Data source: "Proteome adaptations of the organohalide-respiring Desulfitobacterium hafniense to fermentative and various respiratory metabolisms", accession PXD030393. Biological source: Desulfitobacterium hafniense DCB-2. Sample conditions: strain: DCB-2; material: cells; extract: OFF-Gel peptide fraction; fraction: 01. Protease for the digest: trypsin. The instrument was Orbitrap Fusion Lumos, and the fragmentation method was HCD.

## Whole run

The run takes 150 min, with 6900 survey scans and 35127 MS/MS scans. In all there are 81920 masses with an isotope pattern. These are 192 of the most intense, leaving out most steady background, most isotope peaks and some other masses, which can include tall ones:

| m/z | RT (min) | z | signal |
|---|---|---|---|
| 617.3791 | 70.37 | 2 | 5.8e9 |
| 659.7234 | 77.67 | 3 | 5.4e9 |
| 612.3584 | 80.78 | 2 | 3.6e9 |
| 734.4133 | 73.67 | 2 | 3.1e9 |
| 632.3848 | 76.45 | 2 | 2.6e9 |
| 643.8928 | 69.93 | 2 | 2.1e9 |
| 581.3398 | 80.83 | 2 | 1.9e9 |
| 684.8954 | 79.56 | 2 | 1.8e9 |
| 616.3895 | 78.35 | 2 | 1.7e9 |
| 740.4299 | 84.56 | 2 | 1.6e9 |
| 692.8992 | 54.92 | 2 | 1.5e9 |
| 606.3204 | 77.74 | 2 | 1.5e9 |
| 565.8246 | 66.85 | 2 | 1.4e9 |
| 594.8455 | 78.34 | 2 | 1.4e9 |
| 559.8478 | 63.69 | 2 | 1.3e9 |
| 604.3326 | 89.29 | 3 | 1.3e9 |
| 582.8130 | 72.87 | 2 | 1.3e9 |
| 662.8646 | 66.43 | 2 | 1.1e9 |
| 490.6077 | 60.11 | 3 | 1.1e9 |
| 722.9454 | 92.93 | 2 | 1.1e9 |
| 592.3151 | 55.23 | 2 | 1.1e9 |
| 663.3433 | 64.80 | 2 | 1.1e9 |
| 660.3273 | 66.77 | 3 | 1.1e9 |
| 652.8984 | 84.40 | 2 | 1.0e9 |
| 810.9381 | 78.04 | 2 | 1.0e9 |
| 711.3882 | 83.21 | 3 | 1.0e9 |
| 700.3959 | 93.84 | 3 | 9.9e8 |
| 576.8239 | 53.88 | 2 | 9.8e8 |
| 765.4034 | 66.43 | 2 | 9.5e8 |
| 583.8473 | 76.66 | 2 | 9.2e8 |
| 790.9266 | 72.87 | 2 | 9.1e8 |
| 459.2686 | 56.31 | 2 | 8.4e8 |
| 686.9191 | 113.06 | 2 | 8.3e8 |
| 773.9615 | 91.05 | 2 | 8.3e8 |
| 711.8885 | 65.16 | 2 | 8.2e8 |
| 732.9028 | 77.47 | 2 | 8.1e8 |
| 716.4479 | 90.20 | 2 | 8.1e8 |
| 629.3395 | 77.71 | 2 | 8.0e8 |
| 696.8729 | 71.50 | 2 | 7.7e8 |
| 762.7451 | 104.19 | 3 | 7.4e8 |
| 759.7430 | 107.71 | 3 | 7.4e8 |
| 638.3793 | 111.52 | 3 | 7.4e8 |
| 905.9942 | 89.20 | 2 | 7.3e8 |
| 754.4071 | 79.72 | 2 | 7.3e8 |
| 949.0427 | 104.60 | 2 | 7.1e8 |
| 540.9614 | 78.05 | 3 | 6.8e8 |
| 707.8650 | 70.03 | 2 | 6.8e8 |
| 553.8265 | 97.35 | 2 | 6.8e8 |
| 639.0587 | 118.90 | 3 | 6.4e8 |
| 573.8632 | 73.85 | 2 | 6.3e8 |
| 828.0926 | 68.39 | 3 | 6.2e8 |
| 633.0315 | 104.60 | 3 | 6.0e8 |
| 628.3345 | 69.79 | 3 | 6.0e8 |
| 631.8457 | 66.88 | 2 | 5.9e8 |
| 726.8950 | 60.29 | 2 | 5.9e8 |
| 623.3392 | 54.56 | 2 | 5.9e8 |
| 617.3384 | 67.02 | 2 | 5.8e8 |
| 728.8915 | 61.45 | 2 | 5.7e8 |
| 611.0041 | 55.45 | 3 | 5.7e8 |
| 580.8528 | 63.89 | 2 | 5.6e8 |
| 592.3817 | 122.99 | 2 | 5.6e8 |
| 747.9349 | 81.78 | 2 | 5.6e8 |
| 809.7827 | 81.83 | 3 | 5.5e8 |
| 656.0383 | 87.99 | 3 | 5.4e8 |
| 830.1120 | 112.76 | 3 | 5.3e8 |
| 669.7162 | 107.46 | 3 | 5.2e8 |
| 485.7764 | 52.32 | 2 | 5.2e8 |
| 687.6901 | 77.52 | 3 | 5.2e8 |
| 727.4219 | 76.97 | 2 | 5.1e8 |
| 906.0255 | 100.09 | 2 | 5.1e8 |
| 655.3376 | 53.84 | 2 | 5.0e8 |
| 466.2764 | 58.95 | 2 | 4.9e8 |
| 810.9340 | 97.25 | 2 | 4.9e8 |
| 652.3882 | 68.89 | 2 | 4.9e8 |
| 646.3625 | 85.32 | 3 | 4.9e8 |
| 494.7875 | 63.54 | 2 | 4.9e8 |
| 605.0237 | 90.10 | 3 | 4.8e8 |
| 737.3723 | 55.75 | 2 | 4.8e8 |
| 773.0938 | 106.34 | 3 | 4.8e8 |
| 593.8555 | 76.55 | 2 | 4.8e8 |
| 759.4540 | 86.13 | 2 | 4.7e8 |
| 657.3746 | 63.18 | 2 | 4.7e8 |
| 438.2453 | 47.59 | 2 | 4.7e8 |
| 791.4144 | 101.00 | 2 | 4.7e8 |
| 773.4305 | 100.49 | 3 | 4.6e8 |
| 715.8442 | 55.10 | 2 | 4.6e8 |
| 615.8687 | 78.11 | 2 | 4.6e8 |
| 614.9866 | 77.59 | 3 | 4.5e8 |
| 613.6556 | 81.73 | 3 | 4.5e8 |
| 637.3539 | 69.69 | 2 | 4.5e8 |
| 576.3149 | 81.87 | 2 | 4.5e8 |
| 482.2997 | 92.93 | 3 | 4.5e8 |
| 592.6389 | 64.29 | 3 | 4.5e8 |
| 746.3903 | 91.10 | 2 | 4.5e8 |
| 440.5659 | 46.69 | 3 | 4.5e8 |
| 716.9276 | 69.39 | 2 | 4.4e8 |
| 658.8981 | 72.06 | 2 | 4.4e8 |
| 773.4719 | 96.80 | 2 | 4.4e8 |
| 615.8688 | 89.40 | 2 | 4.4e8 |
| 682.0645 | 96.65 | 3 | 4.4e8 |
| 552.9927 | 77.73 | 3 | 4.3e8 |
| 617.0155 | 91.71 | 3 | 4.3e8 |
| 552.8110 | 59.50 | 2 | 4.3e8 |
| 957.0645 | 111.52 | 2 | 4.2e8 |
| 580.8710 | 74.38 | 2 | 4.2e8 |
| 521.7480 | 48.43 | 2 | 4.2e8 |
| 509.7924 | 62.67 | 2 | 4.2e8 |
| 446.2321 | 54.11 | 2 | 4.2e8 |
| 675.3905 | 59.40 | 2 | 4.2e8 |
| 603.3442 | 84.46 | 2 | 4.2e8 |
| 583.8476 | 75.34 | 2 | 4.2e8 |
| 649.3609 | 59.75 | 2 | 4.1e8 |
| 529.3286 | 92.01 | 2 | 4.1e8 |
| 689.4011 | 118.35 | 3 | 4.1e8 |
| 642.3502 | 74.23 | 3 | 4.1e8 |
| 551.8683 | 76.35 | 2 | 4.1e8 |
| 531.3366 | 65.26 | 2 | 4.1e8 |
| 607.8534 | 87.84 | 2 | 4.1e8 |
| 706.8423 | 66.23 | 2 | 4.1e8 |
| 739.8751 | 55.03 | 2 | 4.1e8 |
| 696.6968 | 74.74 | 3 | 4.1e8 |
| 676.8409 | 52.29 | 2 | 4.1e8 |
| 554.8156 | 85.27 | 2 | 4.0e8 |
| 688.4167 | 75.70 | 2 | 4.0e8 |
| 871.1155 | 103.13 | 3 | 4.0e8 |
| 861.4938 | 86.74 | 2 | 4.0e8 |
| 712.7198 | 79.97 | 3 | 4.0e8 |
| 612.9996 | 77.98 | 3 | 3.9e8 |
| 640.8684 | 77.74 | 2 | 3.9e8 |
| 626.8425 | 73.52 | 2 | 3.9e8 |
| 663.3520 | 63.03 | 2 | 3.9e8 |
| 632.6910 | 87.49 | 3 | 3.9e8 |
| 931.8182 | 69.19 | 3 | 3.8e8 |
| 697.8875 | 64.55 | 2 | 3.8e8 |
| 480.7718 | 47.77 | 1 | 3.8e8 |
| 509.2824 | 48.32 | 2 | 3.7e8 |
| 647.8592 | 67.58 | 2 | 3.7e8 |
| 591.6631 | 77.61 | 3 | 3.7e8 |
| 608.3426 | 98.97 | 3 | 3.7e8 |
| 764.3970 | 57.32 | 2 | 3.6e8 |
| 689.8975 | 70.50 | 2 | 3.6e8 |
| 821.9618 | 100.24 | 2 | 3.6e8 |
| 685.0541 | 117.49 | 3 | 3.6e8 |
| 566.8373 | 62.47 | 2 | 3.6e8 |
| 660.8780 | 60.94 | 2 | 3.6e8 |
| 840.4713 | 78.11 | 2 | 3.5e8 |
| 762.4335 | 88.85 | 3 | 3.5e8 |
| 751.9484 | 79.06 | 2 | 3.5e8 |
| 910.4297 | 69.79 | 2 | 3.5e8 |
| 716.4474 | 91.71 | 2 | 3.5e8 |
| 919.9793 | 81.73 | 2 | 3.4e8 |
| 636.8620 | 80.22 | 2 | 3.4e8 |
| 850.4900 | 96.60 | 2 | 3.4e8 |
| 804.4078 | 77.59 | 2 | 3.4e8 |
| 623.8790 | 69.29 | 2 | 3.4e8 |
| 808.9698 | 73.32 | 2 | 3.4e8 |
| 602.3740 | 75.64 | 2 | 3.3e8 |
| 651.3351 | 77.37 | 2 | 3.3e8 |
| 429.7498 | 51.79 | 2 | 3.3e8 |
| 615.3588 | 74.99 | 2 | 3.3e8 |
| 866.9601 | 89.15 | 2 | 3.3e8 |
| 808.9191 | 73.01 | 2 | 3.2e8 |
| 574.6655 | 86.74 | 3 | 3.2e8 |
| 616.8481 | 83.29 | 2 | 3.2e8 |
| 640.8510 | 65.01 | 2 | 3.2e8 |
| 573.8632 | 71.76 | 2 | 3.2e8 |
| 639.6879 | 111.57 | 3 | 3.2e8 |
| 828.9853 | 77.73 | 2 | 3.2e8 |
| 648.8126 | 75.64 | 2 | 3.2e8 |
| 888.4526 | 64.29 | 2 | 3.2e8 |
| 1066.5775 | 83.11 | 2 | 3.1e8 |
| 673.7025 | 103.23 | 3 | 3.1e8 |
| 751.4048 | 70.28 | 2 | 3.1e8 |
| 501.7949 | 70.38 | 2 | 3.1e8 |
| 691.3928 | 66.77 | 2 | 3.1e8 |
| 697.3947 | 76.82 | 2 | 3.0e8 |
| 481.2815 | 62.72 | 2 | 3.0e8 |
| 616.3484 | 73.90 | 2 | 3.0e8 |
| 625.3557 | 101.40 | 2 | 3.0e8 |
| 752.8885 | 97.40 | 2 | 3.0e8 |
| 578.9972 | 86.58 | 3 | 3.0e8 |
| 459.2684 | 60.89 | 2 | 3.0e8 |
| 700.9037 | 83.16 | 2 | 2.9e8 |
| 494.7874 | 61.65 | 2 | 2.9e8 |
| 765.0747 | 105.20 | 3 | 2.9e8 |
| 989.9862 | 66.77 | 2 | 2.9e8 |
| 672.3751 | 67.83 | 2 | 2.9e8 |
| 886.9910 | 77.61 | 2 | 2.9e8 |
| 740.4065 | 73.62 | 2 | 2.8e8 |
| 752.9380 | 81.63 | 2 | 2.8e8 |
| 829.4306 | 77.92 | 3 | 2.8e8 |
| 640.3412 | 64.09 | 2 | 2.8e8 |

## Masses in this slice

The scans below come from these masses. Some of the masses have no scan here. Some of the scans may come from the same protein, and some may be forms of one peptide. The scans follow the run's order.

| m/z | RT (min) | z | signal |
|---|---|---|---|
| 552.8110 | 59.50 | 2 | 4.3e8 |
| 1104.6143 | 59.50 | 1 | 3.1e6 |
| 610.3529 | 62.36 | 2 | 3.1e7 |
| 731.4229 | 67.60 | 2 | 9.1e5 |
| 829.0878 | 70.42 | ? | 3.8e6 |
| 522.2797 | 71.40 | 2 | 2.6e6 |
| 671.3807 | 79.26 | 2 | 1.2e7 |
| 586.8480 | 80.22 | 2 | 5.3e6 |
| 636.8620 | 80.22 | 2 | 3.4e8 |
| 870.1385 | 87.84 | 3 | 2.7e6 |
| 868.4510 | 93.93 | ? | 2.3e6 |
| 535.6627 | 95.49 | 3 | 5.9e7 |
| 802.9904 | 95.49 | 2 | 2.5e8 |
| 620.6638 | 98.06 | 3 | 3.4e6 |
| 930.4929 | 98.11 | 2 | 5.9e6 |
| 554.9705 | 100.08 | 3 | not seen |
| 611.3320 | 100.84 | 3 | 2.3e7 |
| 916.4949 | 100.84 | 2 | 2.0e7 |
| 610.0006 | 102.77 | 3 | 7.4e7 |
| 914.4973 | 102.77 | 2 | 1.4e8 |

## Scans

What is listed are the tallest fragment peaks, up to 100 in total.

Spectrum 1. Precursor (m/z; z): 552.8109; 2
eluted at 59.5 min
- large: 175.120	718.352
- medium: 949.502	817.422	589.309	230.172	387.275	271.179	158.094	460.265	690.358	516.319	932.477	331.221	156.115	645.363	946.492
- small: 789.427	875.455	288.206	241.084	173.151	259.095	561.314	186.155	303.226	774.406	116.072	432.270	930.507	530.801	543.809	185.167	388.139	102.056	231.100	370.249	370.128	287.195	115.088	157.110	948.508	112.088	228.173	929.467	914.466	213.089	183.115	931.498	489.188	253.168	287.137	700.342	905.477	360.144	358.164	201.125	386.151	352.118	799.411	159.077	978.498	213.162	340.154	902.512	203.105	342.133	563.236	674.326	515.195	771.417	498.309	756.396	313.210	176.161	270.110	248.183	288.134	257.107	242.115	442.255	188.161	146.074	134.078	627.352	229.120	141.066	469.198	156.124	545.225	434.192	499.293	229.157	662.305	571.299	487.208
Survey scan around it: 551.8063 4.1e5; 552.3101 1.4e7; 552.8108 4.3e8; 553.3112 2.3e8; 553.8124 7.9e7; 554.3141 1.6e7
Suggested sequence: [+229.1629]-TEEEVLR (confidence 95%); else [+229.1629]-TEEEVIR (confidence 5%)
These differ only by I and L, which have the same mass.
Matched peaks for the first candidate: 102.056 imm. E | 112.088 imm. R-17 | 157.110 y1-18 | 158.094 y1-17 | 175.120 y1 | 185.167 VL-28 internal | 201.125 EV-28 internal | 213.162 VL internal | 229.120 EV internal | 230.172 intact tag | 231.100 EE-28 internal | 241.084 EE-18 internal | 259.095 EE internal | 271.179 y2-17 | 288.206 y2 | 303.226 a1 | 331.221 b1 | 340.154 EEV-18 internal | 358.164 EEV internal | 370.128 EEE-18 internal | 370.249 y3-17 | 387.275 y3 | 388.139 EEE internal | 432.270 a2 | 442.255 b2-18 | 460.265 b2 | 487.208 EEEV internal | 498.309 y4-18 | 499.293 y4-17 | 516.319 y4 | 543.809 precursor-18(2+) | 561.314 a3 | 571.299 b3-18 | 589.309 b3 | 627.352 y5-18 | 645.363 y5 | 690.358 a4 | 700.342 b4-18 | 718.352 b4 | 756.396 y6-18 | 774.406 y6 | 789.427 a5 | 799.411 b5-18 | 817.422 b5 | 902.512 a6 | 930.507 b6

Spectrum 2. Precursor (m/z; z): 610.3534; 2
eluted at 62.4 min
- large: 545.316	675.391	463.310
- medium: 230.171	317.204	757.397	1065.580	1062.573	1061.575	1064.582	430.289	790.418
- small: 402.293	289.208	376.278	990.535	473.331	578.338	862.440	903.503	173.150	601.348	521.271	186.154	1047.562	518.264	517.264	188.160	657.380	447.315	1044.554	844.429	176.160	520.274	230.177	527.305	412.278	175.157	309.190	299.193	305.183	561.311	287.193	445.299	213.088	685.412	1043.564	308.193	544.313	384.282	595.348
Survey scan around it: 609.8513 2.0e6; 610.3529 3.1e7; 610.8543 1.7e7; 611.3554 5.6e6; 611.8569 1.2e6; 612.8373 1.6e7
Suggested sequence: [+229.1629]-SIDPDSK[+229.1629] (confidence 99%)
Matched peaks: 213.088 DP internal | 230.171 intact tag | 289.208 a1 | 317.204 b1 | 376.278 y1 | 402.293 a2 | 412.278 b2-18 | 430.289 b2 | 445.299 y2-18 | 463.310 y2 | 527.305 b3-18 | 545.316 b3 | 561.311 y3-17 | 578.338 y3 | 601.348 precursor-18(2+) | 657.380 y4-18 | 675.391 y4 | 757.397 b5 | 790.418 y5 | 844.429 b6 | 903.503 y6

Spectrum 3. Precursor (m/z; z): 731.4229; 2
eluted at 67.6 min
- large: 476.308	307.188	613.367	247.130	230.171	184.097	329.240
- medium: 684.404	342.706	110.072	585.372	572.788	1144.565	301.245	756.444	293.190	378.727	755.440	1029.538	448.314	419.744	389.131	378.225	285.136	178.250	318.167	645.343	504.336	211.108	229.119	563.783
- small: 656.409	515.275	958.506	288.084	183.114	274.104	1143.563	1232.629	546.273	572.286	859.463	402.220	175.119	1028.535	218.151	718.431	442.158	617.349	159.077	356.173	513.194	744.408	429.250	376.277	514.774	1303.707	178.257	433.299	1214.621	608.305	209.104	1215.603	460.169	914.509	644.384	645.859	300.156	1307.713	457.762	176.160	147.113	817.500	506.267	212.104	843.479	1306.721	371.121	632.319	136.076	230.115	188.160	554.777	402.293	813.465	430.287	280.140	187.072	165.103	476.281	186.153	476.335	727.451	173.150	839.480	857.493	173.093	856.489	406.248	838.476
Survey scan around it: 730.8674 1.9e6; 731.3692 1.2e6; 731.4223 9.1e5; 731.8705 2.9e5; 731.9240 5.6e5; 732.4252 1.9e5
Suggested sequence: [+229.1629]-GDSGVVVDAGK[+229.1629] (confidence 90%)
Matched peaks: 230.171 intact tag | 376.277 y1 | 402.220 b2 | 433.299 y2 | 504.336 y3 | 546.273 b4 | 617.349 a5 | 645.343 b5 | 718.431 y5 | 744.408 b6 | 817.500 y6 | 843.479 b7 | 958.506 b8 | 1029.538 b9

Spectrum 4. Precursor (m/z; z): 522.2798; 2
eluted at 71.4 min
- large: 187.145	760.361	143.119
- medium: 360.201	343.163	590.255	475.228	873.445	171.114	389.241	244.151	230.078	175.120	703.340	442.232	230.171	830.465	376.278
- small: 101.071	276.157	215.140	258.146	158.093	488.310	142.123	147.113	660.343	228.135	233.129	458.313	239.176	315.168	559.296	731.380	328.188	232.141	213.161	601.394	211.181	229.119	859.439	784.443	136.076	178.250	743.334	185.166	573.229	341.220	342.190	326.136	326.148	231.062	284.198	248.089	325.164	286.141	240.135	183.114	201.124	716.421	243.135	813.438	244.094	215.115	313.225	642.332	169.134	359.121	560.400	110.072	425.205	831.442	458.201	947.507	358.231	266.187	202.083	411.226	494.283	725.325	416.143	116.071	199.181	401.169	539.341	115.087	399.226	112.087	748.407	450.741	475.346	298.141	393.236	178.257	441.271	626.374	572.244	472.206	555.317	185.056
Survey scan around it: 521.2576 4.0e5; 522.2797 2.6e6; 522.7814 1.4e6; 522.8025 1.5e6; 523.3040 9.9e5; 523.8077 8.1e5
Suggested sequence: GLLGIDDQGR (confidence 99%)
Matched peaks: 101.071 imm. Q | 112.087 imm. R-17 | 143.119 a2 | 158.093 y1-17 | 171.114 b2 | 175.120 y1 | 201.124 ID-28 internal | 215.115 y2-17 | 229.119 ID internal | 231.062 DD internal | 232.141 y2 | 244.094 DQ internal | 266.187 b3-18 | 284.198 b3 | 286.141 GID internal | 313.225 a4 | 341.220 b4 | 342.190 y3-18 | 359.121 DDQ internal | 360.201 y3 | 399.226 LGID internal | 401.169 GIDD internal | 416.143 DDQG internal | 458.201 y4-17 | 472.206 IDDQ internal | 475.228 y4 | 572.244 y5-18 | 573.229 y5-17 | 590.255 y5 | 703.340 y6 | 743.334 y7-17 | 760.361 y7 | 873.445 y8

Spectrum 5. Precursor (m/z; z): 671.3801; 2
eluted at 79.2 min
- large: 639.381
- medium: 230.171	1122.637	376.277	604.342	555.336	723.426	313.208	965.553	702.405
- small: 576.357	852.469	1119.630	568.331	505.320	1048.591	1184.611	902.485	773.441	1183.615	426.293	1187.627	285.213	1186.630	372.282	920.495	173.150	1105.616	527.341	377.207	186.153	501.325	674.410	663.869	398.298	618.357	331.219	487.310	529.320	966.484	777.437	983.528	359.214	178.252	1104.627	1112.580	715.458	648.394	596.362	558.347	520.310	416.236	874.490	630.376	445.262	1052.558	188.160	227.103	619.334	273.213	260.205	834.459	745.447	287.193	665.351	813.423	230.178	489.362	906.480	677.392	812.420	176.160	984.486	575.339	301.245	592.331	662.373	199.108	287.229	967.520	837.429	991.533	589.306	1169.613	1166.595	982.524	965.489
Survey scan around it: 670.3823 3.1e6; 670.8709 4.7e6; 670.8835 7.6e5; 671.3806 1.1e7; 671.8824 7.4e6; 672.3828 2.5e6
Suggested sequence: [+229.1629]-M[+15.9949]LEFAEK[+229.1629] (confidence 99%)
Matched peaks: 230.171 intact tag | 376.277 y1 | 377.207 b1 | 426.293 b2-64 | 487.310 y2-18 | 505.320 y2 | 555.336 b3-64 | 558.347 y3-18 | 576.357 y3 | 619.334 b3 | 639.381 precursor-64(2+) | 662.373 precursor-18(2+) | 702.405 b4-64 | 723.426 y4 | 773.441 b5-64 | 834.459 y5-18 | 852.469 y5 | 902.485 b6-64 | 965.553 y6 | 966.484 b6

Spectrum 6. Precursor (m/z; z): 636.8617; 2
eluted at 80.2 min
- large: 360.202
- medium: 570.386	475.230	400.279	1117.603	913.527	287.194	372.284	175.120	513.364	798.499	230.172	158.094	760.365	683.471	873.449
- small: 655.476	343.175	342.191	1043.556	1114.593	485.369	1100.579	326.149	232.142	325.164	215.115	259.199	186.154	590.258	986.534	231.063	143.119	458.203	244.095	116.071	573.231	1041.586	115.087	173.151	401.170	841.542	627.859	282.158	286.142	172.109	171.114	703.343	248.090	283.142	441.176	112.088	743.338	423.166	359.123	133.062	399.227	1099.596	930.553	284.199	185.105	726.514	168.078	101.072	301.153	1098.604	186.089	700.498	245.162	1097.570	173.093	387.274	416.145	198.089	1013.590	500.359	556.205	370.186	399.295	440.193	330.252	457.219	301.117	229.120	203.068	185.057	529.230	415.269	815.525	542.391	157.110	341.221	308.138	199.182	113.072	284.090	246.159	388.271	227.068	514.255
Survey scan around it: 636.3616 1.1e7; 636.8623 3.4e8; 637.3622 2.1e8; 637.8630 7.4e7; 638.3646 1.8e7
Compared with scan 4, the neutral mass is about 229.16 Da heavier. Recurring here: that scan's y1, y2, y3, y4, y5, y6, y7 and y8. Shifted by that mass: scan 4's b2 to 400.279, b3 to 513.364, b4 to 570.386.
Suggested sequence: [+229.1629]-GLLGIDDQGR (confidence 99%)
Matched peaks: 101.072 imm. Q | 112.088 imm. R-17 | 143.119 LG-28 internal | 157.110 y1-18 | 158.094 y1-17 | 171.114 LG internal | 175.120 y1 | 186.089 QG internal | 203.068 DD-28 internal | 215.115 y2-17 | 229.120 ID internal | 230.172 intact tag | 231.063 DD internal | 232.142 y2 | 244.095 DQ internal | 259.199 a1 | 284.199 LLG internal | 286.142 GID internal | 287.194 b1 | 301.117 DQG internal | 342.191 y3-18 | 343.175 y3-17 | 359.123 DDQ internal | 360.202 y3 | 372.284 a2 | 399.227 LGID internal | 400.279 b2 | 401.170 GIDD internal | 416.145 DDQG internal | 457.219 y4-18 | 458.203 y4-17 | 475.230 y4 | 485.369 a3 | 513.364 b3 | 542.391 a4 | 570.386 b4 | 573.231 y5-17 | 590.258 y5 | 627.859 precursor-18(2+) | 655.476 a5 | 683.471 b5 | 703.343 y6 | 743.338 y7-17 | 760.365 y7 | 798.499 b6 | 873.449 y8 | 913.527 b7 | 986.534 y9 | 1013.590 a8 | 1041.586 b8 | 1098.604 b9

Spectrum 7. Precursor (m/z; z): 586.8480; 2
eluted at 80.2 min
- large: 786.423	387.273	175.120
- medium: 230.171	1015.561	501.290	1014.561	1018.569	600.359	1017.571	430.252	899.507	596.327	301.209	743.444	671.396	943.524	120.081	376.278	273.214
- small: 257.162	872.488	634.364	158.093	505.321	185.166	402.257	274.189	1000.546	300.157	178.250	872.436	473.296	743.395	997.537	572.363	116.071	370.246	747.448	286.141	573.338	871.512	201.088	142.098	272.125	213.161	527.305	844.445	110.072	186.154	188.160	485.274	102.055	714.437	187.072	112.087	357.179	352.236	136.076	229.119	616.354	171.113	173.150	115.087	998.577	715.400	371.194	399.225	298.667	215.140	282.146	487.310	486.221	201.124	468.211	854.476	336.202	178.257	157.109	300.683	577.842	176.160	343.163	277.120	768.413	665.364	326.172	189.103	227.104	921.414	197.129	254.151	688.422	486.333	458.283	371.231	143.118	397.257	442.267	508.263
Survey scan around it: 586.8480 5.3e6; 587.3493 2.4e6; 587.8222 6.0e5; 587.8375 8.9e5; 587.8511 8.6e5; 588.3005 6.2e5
Suggested sequence: [+229.1629]-AEAVADLVR (confidence 99%)
Matched peaks: 102.055 imm. E | 112.087 imm. R-17 | 143.118 AV-28 internal | 157.109 y1-18 | 158.093 y1-17 | 171.113 AV internal | 175.120 y1 | 185.166 LV-28 internal | 187.072 AD internal | 201.088 EA internal | 201.124 DL-28 internal | 213.161 LV internal | 229.119 DL internal | 230.171 intact tag | 257.162 y2-17 | 273.214 a1 | 274.189 y2 | 282.146 EAV-18 internal | 286.141 VAD internal | 300.157 EAV internal | 301.209 b1 | 357.179 AVAD internal | 370.246 y3-17 | 371.194 EAVA internal | 387.273 y3 | 399.225 VADL internal | 402.257 a2 | 430.252 b2 | 473.296 a3 | 485.274 y4-17 | 501.290 b3 | 572.363 a4 | 573.338 y5 | 577.842 precursor-18(2+) | 600.359 b4 | 671.396 b5 | 743.444 y7 | 768.413 b6-18 | 786.423 b6 | 854.476 y8-18 | 871.512 a7 | 872.488 y8 | 899.507 b7 | 998.577 b8

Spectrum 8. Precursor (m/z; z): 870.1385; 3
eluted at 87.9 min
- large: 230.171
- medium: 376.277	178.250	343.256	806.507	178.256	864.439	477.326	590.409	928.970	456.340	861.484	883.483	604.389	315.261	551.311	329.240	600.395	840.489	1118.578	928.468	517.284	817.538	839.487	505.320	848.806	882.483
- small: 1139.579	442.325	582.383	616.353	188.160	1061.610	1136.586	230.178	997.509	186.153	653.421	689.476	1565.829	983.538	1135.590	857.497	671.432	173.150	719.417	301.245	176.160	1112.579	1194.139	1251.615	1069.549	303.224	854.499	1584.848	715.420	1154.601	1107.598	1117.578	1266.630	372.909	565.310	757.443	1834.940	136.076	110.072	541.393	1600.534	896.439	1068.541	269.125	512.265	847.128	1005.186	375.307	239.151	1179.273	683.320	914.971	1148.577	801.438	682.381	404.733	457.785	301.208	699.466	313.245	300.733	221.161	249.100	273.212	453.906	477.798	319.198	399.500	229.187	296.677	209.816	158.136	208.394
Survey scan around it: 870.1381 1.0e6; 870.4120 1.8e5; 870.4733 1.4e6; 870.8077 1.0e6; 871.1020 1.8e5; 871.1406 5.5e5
Suggested sequence: [+229.1629]-TGEVVREELGM[+15.9949]TEDQVLTK[+229.1629] (confidence 99%)
Matched peaks: 230.171 intact tag | 303.224 a1 | 376.277 y1 | 457.785 y6-18(2+) | 477.326 y2 | 517.284 b3 | 565.310 b8(2+) | 590.409 y3 | 616.353 b4 | 689.476 y4 | 715.420 b5 | 817.538 y5 | 848.806 precursor-64(3+) | 854.499 b6-17 | 896.439 b14(2+) | 983.538 b7-17 | 1061.610 y7 | 1112.579 b8-17

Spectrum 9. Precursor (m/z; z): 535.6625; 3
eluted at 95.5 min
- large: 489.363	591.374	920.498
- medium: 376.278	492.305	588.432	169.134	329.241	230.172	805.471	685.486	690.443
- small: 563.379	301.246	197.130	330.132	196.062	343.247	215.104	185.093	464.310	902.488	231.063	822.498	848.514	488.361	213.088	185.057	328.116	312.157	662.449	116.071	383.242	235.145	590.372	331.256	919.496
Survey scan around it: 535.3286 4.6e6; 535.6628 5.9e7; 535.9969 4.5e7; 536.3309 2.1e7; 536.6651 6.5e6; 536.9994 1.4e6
Suggested sequence: [+229.1629]-VYVVDDPVLK[+229.1629] (confidence 99%)
Matched peaks: 169.134 PV-28 internal | 185.093 DP-28 internal | 197.130 PV internal | 213.088 DP internal | 215.104 VD internal | 230.172 intact tag | 231.063 DD internal | 301.246 a1 | 312.157 DPV internal | 328.116 DDP internal | 329.241 b1 | 330.132 VDD internal | 343.247 y4(2+) | 376.278 y1 | 464.310 a2 | 489.363 y2 | 492.305 b2 | 563.379 a3 | 588.432 y3 | 591.374 b3 | 662.449 a4 | 685.486 y4 | 690.443 b4 | 805.471 b5 | 902.488 b6-18 | 920.498 b6

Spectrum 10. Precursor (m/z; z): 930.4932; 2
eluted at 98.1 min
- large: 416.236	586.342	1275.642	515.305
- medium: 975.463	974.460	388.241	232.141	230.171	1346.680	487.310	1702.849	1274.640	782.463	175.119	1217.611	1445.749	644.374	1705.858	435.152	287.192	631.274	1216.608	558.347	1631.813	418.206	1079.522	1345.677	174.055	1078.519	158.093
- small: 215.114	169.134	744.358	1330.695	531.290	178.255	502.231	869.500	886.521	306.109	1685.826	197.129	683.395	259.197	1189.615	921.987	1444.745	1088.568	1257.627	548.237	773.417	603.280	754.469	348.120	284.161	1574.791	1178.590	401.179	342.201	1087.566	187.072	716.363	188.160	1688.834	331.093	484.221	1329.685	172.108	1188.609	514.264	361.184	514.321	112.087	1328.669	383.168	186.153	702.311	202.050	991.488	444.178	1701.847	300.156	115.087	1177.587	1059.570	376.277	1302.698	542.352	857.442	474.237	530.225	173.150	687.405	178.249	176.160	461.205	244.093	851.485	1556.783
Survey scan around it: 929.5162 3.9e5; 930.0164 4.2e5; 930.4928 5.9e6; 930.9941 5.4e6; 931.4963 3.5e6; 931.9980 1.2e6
Suggested sequence: [+229.1629]-GEVAPVSW[+31.9898]ELLGEGR (confidence 90%)
Matched peaks: 112.087 imm. R-17 | 158.093 y1-17 | 169.134 PV-28 internal | 175.119 y1 | 187.072 GE internal | 197.129 PV internal | 215.114 y2-17 | 230.171 intact tag | 232.141 y2 | 244.093 GEG internal | 259.197 a1 | 284.161 PVS internal | 287.192 b1 | 300.156 EVA internal | 306.109 SW[+31.9898] internal | 348.120 W[+31.9898]E internal | 361.184 y3 | 388.241 a2 | 401.179 y4-17 | 416.236 b2 | 418.206 y4 | 435.152 SW[+31.9898]E internal | 461.205 W[+31.9898]EL internal | 487.310 a3 | 502.231 PVSW[+31.9898] internal | 514.264 y5-17 | 515.305 b3 | 531.290 y5 | 548.237 SW[+31.9898]EL internal | 558.347 a4 | 586.342 b4 | 631.274 PVSW[+31.9898]E internal | 644.374 y6 | 683.395 b5 | 744.358 PVSW[+31.9898]EL internal | 754.469 a6 | 773.417 y7 | 782.463 b6 | 851.485 b7-18 | 869.500 b7 | 974.460 y8-17 | 975.463 y8-17 isotope | 991.488 y8 | 1059.570 a8 | 1078.519 y9 | 1079.522 y9 isotope | 1087.566 b8 | 1088.568 b8 isotope | 1177.587 y10 | 1188.609 a9 | 1216.608 b9 | 1274.640 y11 | 1329.685 b10 | 1345.677 y12 | 1444.745 y13

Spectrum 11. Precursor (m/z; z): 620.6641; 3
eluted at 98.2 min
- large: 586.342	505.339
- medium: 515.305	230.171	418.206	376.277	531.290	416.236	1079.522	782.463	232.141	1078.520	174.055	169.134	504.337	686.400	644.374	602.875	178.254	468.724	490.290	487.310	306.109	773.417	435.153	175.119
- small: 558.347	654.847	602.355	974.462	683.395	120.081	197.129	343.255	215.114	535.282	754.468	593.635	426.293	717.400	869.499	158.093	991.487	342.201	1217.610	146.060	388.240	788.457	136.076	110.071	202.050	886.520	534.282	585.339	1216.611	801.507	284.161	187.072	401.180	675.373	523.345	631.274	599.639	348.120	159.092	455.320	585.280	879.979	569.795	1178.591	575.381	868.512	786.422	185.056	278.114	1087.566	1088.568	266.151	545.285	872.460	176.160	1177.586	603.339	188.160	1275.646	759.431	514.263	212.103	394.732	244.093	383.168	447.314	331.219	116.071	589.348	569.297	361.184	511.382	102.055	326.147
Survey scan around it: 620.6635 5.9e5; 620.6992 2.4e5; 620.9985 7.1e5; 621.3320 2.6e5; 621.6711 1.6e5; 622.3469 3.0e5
Same neutral mass as scan 10, in a different charge state and at about the same time. The peaks in common include that scan's y3, y4, y5, y6, y7, y8, y9 and y10.
Suggested sequence: [+229.1629]-GEVAPVSW[+31.9898]ELLGEGR (confidence 90%)
Matched peaks: 102.055 imm. E | 158.093 y1-17 | 159.092 imm. W | 169.134 PV-28 internal | 175.119 y1 | 187.072 GE internal | 197.129 PV internal | 215.114 y2-17 | 230.171 intact tag | 232.141 y2 | 244.093 GEG internal | 266.151 y5(2+) | 278.114 SW[+31.9898]-28 internal | 284.161 PVS internal | 306.109 SW[+31.9898] internal | 348.120 W[+31.9898]E internal | 361.184 y3 | 388.240 a2 | 401.180 y4-17 | 416.236 b2 | 418.206 y4 | 435.153 SW[+31.9898]E internal | 487.310 a3 | 514.263 y5-17 | 515.305 b3 | 531.290 y5 | 558.347 a4 | 586.342 b4 | 631.274 PVSW[+31.9898]E internal | 644.374 y6 | 683.395 b5 | 754.468 a6 | 773.417 y7 | 782.463 b6 | 869.499 b7 | 974.462 y8-17 | 991.487 y8 | 1078.520 y9 | 1079.522 y9 isotope | 1087.566 b8 | 1088.568 b8 isotope | 1177.586 y10 | 1178.591 y10 isotope | 1216.611 b9 | 1217.610 b9 isotope

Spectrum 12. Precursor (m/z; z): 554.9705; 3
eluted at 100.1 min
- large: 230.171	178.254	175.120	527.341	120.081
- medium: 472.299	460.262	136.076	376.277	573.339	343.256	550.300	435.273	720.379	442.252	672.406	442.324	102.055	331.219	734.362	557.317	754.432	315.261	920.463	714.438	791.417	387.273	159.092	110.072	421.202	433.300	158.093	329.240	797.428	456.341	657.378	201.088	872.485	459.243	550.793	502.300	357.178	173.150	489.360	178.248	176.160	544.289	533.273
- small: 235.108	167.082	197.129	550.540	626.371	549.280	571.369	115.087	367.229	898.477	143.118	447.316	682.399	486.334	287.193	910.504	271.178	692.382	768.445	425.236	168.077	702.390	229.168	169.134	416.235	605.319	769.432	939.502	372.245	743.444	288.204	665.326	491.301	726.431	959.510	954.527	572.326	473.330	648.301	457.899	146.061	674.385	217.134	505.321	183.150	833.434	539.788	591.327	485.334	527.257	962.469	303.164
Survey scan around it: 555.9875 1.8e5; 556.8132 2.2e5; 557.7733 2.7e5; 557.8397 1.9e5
Compared with scan 7, this peptide measures about 490.21 Da heavier. The peaks in common include that scan's y1, y3, y5, y7 and y8. Shifted by that mass: scan 7's b1 to 791.417 (b5 here), b2 to 920.463 (b6 here).
Suggested sequence: [+229.1629]-TQ[+0.9840]PYAEAVADLVR (confidence 98%)
Matched peaks: 102.055 imm. E | 136.076 imm. Y | 158.093 y1-17 | 175.120 y1 | 230.171 intact tag | 331.219 b1 | 357.178 AVAD internal | 387.273 y3 | 442.252 b2-18 | 460.262 b2 | 502.300 y4 | 557.317 b3 | 573.339 y5 | 672.406 y6 | 692.382 a4 | 720.379 b4 | 743.444 y7 | 791.417 b5 | 872.485 y8 | 920.463 b6

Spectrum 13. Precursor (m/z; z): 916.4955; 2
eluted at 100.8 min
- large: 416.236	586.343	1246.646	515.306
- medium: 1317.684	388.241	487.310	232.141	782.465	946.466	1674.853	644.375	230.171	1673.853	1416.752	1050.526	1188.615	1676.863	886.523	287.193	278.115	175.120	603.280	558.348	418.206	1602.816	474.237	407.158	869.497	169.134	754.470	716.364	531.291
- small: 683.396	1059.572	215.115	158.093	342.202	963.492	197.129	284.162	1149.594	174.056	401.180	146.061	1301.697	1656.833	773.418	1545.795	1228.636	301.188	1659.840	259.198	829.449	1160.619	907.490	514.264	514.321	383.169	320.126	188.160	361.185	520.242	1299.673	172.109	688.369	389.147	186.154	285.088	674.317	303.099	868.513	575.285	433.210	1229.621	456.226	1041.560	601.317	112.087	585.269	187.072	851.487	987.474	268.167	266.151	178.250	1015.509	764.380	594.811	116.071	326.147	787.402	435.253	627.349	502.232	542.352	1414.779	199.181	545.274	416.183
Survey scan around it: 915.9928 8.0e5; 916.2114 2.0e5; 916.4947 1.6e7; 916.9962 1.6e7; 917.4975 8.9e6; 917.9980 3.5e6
Against scan 11, this peptide measures about 27.99 Da lighter. Shared peaks include scan 11's b7, y1, y2, y3, y4, y5, y6 and y7. Shifted by that mass: that scan's b8 to 1059.572, b9 to 1188.615, y8 to 963.492, y9 to 1050.526, y10 to 1149.594.
Suggested sequence: [+229.1629]-GEVAPVSW[+3.9949]ELLGEGR (confidence 90%)
Matched peaks: 112.087 imm. R-17 | 158.093 y1-17 | 169.134 PV-28 internal | 175.120 y1 | 187.072 GE internal | 197.129 PV internal | 215.115 y2-17 | 230.171 intact tag | 232.141 y2 | 259.198 a1 | 266.151 PVS-18 internal | 268.167 VAP internal | 278.115 SW[+3.9949] internal | 284.162 PVS internal | 287.193 b1 | 320.126 W[+3.9949]E internal | 361.185 y3 | 388.241 a2 | 389.147 SW[+3.9949]E-18 internal | 401.180 y4-17 | 407.158 SW[+3.9949]E internal | 416.236 b2 | 418.206 y4 | 433.210 W[+3.9949]EL internal | 474.237 PVSW[+3.9949] internal | 487.310 a3 | 514.264 y5-17 | 515.306 b3 | 520.242 SW[+3.9949]EL internal | 531.291 y5 | 558.348 a4 | 586.343 b4 | 603.280 PVSW[+3.9949]E internal | 627.349 y6-17 | 644.375 y6 | 683.396 b5 | 716.364 PVSW[+3.9949]EL internal | 754.470 a6 | 773.418 y7 | 782.465 b6 | 851.487 b7-18 | 869.497 b7 | 907.490 precursor-18(2+) | 946.466 y8-17 | 963.492 y8 | 1041.560 b8-18 | 1050.526 y9 | 1059.572 b8 | 1149.594 y10 | 1160.619 a9 | 1188.615 b9 | 1228.636 y11-18 | 1229.621 y11-17 | 1246.646 y11 | 1299.673 y12-18 | 1301.697 b10 | 1317.684 y12 | 1414.779 b11 | 1416.752 y13 | 1545.795 y14

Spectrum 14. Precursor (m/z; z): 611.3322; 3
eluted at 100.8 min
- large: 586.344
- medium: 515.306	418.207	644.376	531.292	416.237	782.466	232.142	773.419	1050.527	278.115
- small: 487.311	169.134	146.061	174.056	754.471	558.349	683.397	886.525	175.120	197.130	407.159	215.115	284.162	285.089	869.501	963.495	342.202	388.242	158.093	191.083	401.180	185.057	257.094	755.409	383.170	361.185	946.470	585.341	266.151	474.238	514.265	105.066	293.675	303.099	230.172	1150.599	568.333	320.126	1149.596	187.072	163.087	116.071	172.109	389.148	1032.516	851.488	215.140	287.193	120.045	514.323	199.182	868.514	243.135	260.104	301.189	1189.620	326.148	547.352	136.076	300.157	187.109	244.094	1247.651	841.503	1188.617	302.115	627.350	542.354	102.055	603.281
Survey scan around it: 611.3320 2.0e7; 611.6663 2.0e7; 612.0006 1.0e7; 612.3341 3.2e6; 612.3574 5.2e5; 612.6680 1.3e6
Same neutral mass as scan 13, in a different charge state and at about the same time. Shared peaks include scan 13's y3, y4, y5, y6, y7, y8, y9 and y10.
Suggested sequence: [+229.1629]-GEVAPVSW[+3.9949]ELLGEGR (confidence 90%)
Matched peaks: 102.055 imm. E | 158.093 y1-17 | 169.134 PV-28 internal | 175.120 y1 | 187.072 GE internal | 187.109 VS internal | 197.130 PV internal | 215.115 y2-17 | 215.140 EL-28 internal | 230.172 intact tag | 232.142 y2 | 243.135 EL internal | 244.094 GEG internal | 260.104 SW[+3.9949]-18 internal | 266.151 y5(2+) | 278.115 SW[+3.9949] internal | 284.162 PVS internal | 287.193 b1 | 300.157 EVA internal | 302.115 W[+3.9949]E-18 internal | 320.126 W[+3.9949]E internal | 361.185 y3 | 388.242 a2 | 389.148 SW[+3.9949]E-18 internal | 401.180 y4-17 | 407.159 SW[+3.9949]E internal | 416.237 b2 | 418.207 y4 | 474.238 PVSW[+3.9949] internal | 487.311 a3 | 514.265 y5-17 | 515.306 b3 | 531.292 y5 | 558.349 a4 | 568.333 b4-18 | 586.344 b4 | 603.281 PVSW[+3.9949]E internal | 627.350 y6-17 | 644.376 y6 | 683.397 b5 | 754.471 a6 | 755.409 y7-18 | 773.419 y7 | 782.466 b6 | 841.503 a7 | 851.488 b7-18 | 869.501 b7 | 946.470 y8-17 | 963.495 y8 | 1032.516 y9-18 | 1050.527 y9 | 1149.596 y10 | 1150.599 y10 isotope | 1188.617 b9 | 1189.620 b9 isotope

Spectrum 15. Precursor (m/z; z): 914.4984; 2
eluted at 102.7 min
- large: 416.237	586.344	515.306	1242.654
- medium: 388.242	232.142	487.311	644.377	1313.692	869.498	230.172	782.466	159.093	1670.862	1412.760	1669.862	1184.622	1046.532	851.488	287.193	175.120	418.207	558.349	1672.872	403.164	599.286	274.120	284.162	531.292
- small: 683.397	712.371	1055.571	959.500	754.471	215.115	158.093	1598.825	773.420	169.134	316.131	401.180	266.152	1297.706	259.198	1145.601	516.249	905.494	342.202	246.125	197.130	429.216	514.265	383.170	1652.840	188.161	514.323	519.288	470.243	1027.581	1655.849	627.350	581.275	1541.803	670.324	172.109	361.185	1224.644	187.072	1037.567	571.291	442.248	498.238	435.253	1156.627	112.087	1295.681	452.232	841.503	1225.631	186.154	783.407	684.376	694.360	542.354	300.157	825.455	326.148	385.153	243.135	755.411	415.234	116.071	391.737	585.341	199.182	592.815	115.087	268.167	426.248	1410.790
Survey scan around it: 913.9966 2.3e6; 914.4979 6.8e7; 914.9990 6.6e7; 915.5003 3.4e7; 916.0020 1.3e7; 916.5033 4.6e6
Relative to scan 14, the neutral mass is about 3.99 Da lighter. Shared peaks include that scan's b7, y1, y2, y3, y4, y5, y6 and y7. Shifted by that mass: scan 14's b9 to 1184.622, y8 to 959.500, y9 to 1046.532, y10 to 1145.601.
Suggested sequence: [+229.1629]-GEVAPVSWELLGEGR (confidence 99%)
Matched peaks: 112.087 imm. R-17 | 158.093 y1-17 | 159.093 imm. W | 169.134 PV-28 internal | 175.120 y1 | 187.072 GE internal | 197.130 PV internal | 215.115 y2-17 | 230.172 intact tag | 232.142 y2 | 243.135 EL internal | 246.125 SW-28 internal | 259.198 a1 | 266.152 PVS-18 internal | 268.167 VAP internal | 274.120 SW internal | 284.162 PVS internal | 287.193 b1 | 300.157 EVA internal | 316.131 WE internal | 361.185 y3 | 385.153 SWE-18 internal | 388.242 a2 | 401.180 y4-17 | 403.164 SWE internal | 416.237 b2 | 418.207 y4 | 429.216 WEL internal | 470.243 PVSW internal | 487.311 a3 | 514.265 y5-17 | 515.306 b3 | 516.249 SWEL internal | 531.292 y5 | 558.349 a4 | 586.344 b4 | 599.286 PVSWE internal | 627.350 y6-17 | 644.377 y6 | 683.397 b5 | 712.371 PVSWEL internal | 754.471 a6 | 755.411 y7-18 | 773.420 y7 | 782.466 b6 | 841.503 a7 | 851.488 b7-18 | 869.498 b7 | 905.494 precursor-18(2+) | 959.500 y8 | 1027.581 a8 | 1037.567 b8-18 | 1046.532 y9 | 1055.571 b8 | 1145.601 y10 | 1156.627 a9 | 1184.622 b9 | 1224.644 y11-18 | 1225.631 y11-17 | 1242.654 y11 | 1295.681 y12-18 | 1297.706 b10 | 1313.692 y12 | 1410.790 b11 | 1412.760 y13 | 1541.803 y14

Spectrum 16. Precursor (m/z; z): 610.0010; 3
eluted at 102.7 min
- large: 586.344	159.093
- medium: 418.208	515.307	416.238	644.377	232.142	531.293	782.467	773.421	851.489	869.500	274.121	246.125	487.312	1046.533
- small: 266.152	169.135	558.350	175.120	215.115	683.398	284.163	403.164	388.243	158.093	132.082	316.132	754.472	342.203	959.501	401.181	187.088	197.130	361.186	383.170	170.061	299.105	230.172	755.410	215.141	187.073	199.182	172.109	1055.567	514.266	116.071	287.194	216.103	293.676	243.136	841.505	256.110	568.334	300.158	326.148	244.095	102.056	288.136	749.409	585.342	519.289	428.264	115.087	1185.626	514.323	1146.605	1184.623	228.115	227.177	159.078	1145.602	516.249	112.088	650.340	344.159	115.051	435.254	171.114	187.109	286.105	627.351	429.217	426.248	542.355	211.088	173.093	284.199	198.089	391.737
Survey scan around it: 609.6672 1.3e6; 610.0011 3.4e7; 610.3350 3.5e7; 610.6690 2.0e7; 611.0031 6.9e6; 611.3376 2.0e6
The same neutral mass as scan 15, in a different charge state and at about the same time. Shared peaks include that scan's y3, y4, y5, y6, y7, y8, y9 and y10.
Suggested sequence: [+229.1629]-GEVAPVSWELLGEGR (confidence 99%)
Matched peaks: 102.056 imm. E | 112.088 imm. R-17 | 158.093 y1-17 | 159.078 GE-28 internal | 159.093 imm. W | 169.135 PV-28 internal | 171.114 VA internal | 175.120 y1 | 187.073 GE internal | 187.109 VS internal | 197.130 PV internal | 199.182 LL-28 internal | 215.115 y2-17 | 215.141 EL-28 internal | 227.177 LL internal | 230.172 intact tag | 232.142 y2 | 243.136 EL internal | 244.095 GEG internal | 246.125 SW-28 internal | 256.110 SW-18 internal | 266.152 y5(2+) | 274.121 SW internal | 284.163 PVS internal | 284.199 LLG internal | 287.194 b1 | 288.136 WE-28 internal | 300.158 EVA internal | 316.132 WE internal | 344.159 y3-17 | 361.186 y3 | 388.243 a2 | 401.181 y4-17 | 403.164 SWE internal | 416.238 b2 | 418.208 y4 | 429.217 WEL internal | 487.312 a3 | 514.266 y5-17 | 515.307 b3 | 516.249 SWEL internal | 531.293 y5 | 558.350 a4 | 568.334 b4-18 | 586.344 b4 | 627.351 y6-17 | 644.377 y6 | 683.398 b5 | 754.472 a6 | 755.410 y7-18 | 773.421 y7 | 782.467 b6 | 841.505 a7 | 851.489 b7-18 | 869.500 b7 | 959.501 y8 | 1046.533 y9 | 1145.602 y10 | 1146.605 y10 isotope | 1184.623 b9 | 1185.626 b9 isotope

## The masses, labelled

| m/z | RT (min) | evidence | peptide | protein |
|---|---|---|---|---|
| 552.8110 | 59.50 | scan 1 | [+229.1629]-TEEEVLR | 4Fe-4S ferredoxin-type domain-containing protein (B8G050) |
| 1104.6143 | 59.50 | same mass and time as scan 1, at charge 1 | [+229.1629]-TEEEVLR | 4Fe-4S ferredoxin-type domain-containing protein (B8G050) |
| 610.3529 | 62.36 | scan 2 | [+229.1629]-SIDPDSK[+229.1629] | Electron transfer flavoprotein alpha/beta-subunit (B8FX80) |
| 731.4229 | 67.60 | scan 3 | [+229.1629]-GDSGVVVDAGK[+229.1629] | Electron transfer flavoprotein alpha/beta-subunit (B8FX80) |
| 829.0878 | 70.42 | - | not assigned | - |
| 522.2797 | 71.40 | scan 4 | GLLGIDDQGR | 4Fe-4S ferredoxin-type domain-containing protein (B8G050) |
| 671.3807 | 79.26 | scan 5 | [+229.1629]-M[+15.9949]LEFAEK[+229.1629] | 4Fe-4S ferredoxin-type domain-containing protein (B8G050) |
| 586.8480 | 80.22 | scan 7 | [+229.1629]-AEAVADLVR | Electron transfer flavoprotein alpha/beta-subunit (B8FX80) |
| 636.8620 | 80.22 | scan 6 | [+229.1629]-GLLGIDDQGR | 4Fe-4S ferredoxin-type domain-containing protein (B8G050) |
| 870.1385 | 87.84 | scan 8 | [+229.1629]-TGEVVREELGM[+15.9949]TEDQVLTK[+229.1629] | Electron transfer flavoprotein alpha/beta-subunit (B8FX80) |
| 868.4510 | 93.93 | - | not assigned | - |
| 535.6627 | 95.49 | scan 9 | [+229.1629]-VYVVDDPVLK[+229.1629] | Electron transfer flavoprotein alpha/beta-subunit (B8FX80) |
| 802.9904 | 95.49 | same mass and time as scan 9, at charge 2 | [+229.1629]-VYVVDDPVLK[+229.1629] | Electron transfer flavoprotein alpha/beta-subunit (B8FX80) |
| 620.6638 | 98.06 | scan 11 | [+229.1629]-GEVAPVSW[+31.9898]ELLGEGR | Electron transfer flavoprotein alpha/beta-subunit (B8FX80) |
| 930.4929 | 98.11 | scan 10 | [+229.1629]-GEVAPVSW[+31.9898]ELLGEGR | Electron transfer flavoprotein alpha/beta-subunit (B8FX80) |
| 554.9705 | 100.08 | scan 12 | [+229.1629]-TQ[+0.9840]PYAEAVADLVR | Electron transfer flavoprotein alpha/beta-subunit (B8FX80) |
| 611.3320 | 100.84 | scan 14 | [+229.1629]-GEVAPVSW[+3.9949]ELLGEGR | Electron transfer flavoprotein alpha/beta-subunit (B8FX80) |
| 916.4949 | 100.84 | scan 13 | [+229.1629]-GEVAPVSW[+3.9949]ELLGEGR | Electron transfer flavoprotein alpha/beta-subunit (B8FX80) |
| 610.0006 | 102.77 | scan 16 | [+229.1629]-GEVAPVSWELLGEGR | Electron transfer flavoprotein alpha/beta-subunit (B8FX80) |
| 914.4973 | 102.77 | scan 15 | [+229.1629]-GEVAPVSWELLGEGR | Electron transfer flavoprotein alpha/beta-subunit (B8FX80) |

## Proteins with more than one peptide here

- Scans 1, 4, 5 and 6: 3 peptides of 4Fe-4S ferredoxin-type domain-containing protein (Dhaf_3088, B8G050). These scans cover residues 1-7, 36-45 and 52-58 of its 95 residues.
- Scans 2, 3, 7, 8, 9, 10, 11, 12, 13, 14, 15 and 16: 7 peptides of Electron transfer flavoprotein alpha/beta-subunit (Dhaf_2775, B8FX80). These scans cover residues 27-37, 107-121, 155-164, 168-180, 218-224 and 268-286 of its 428 residues.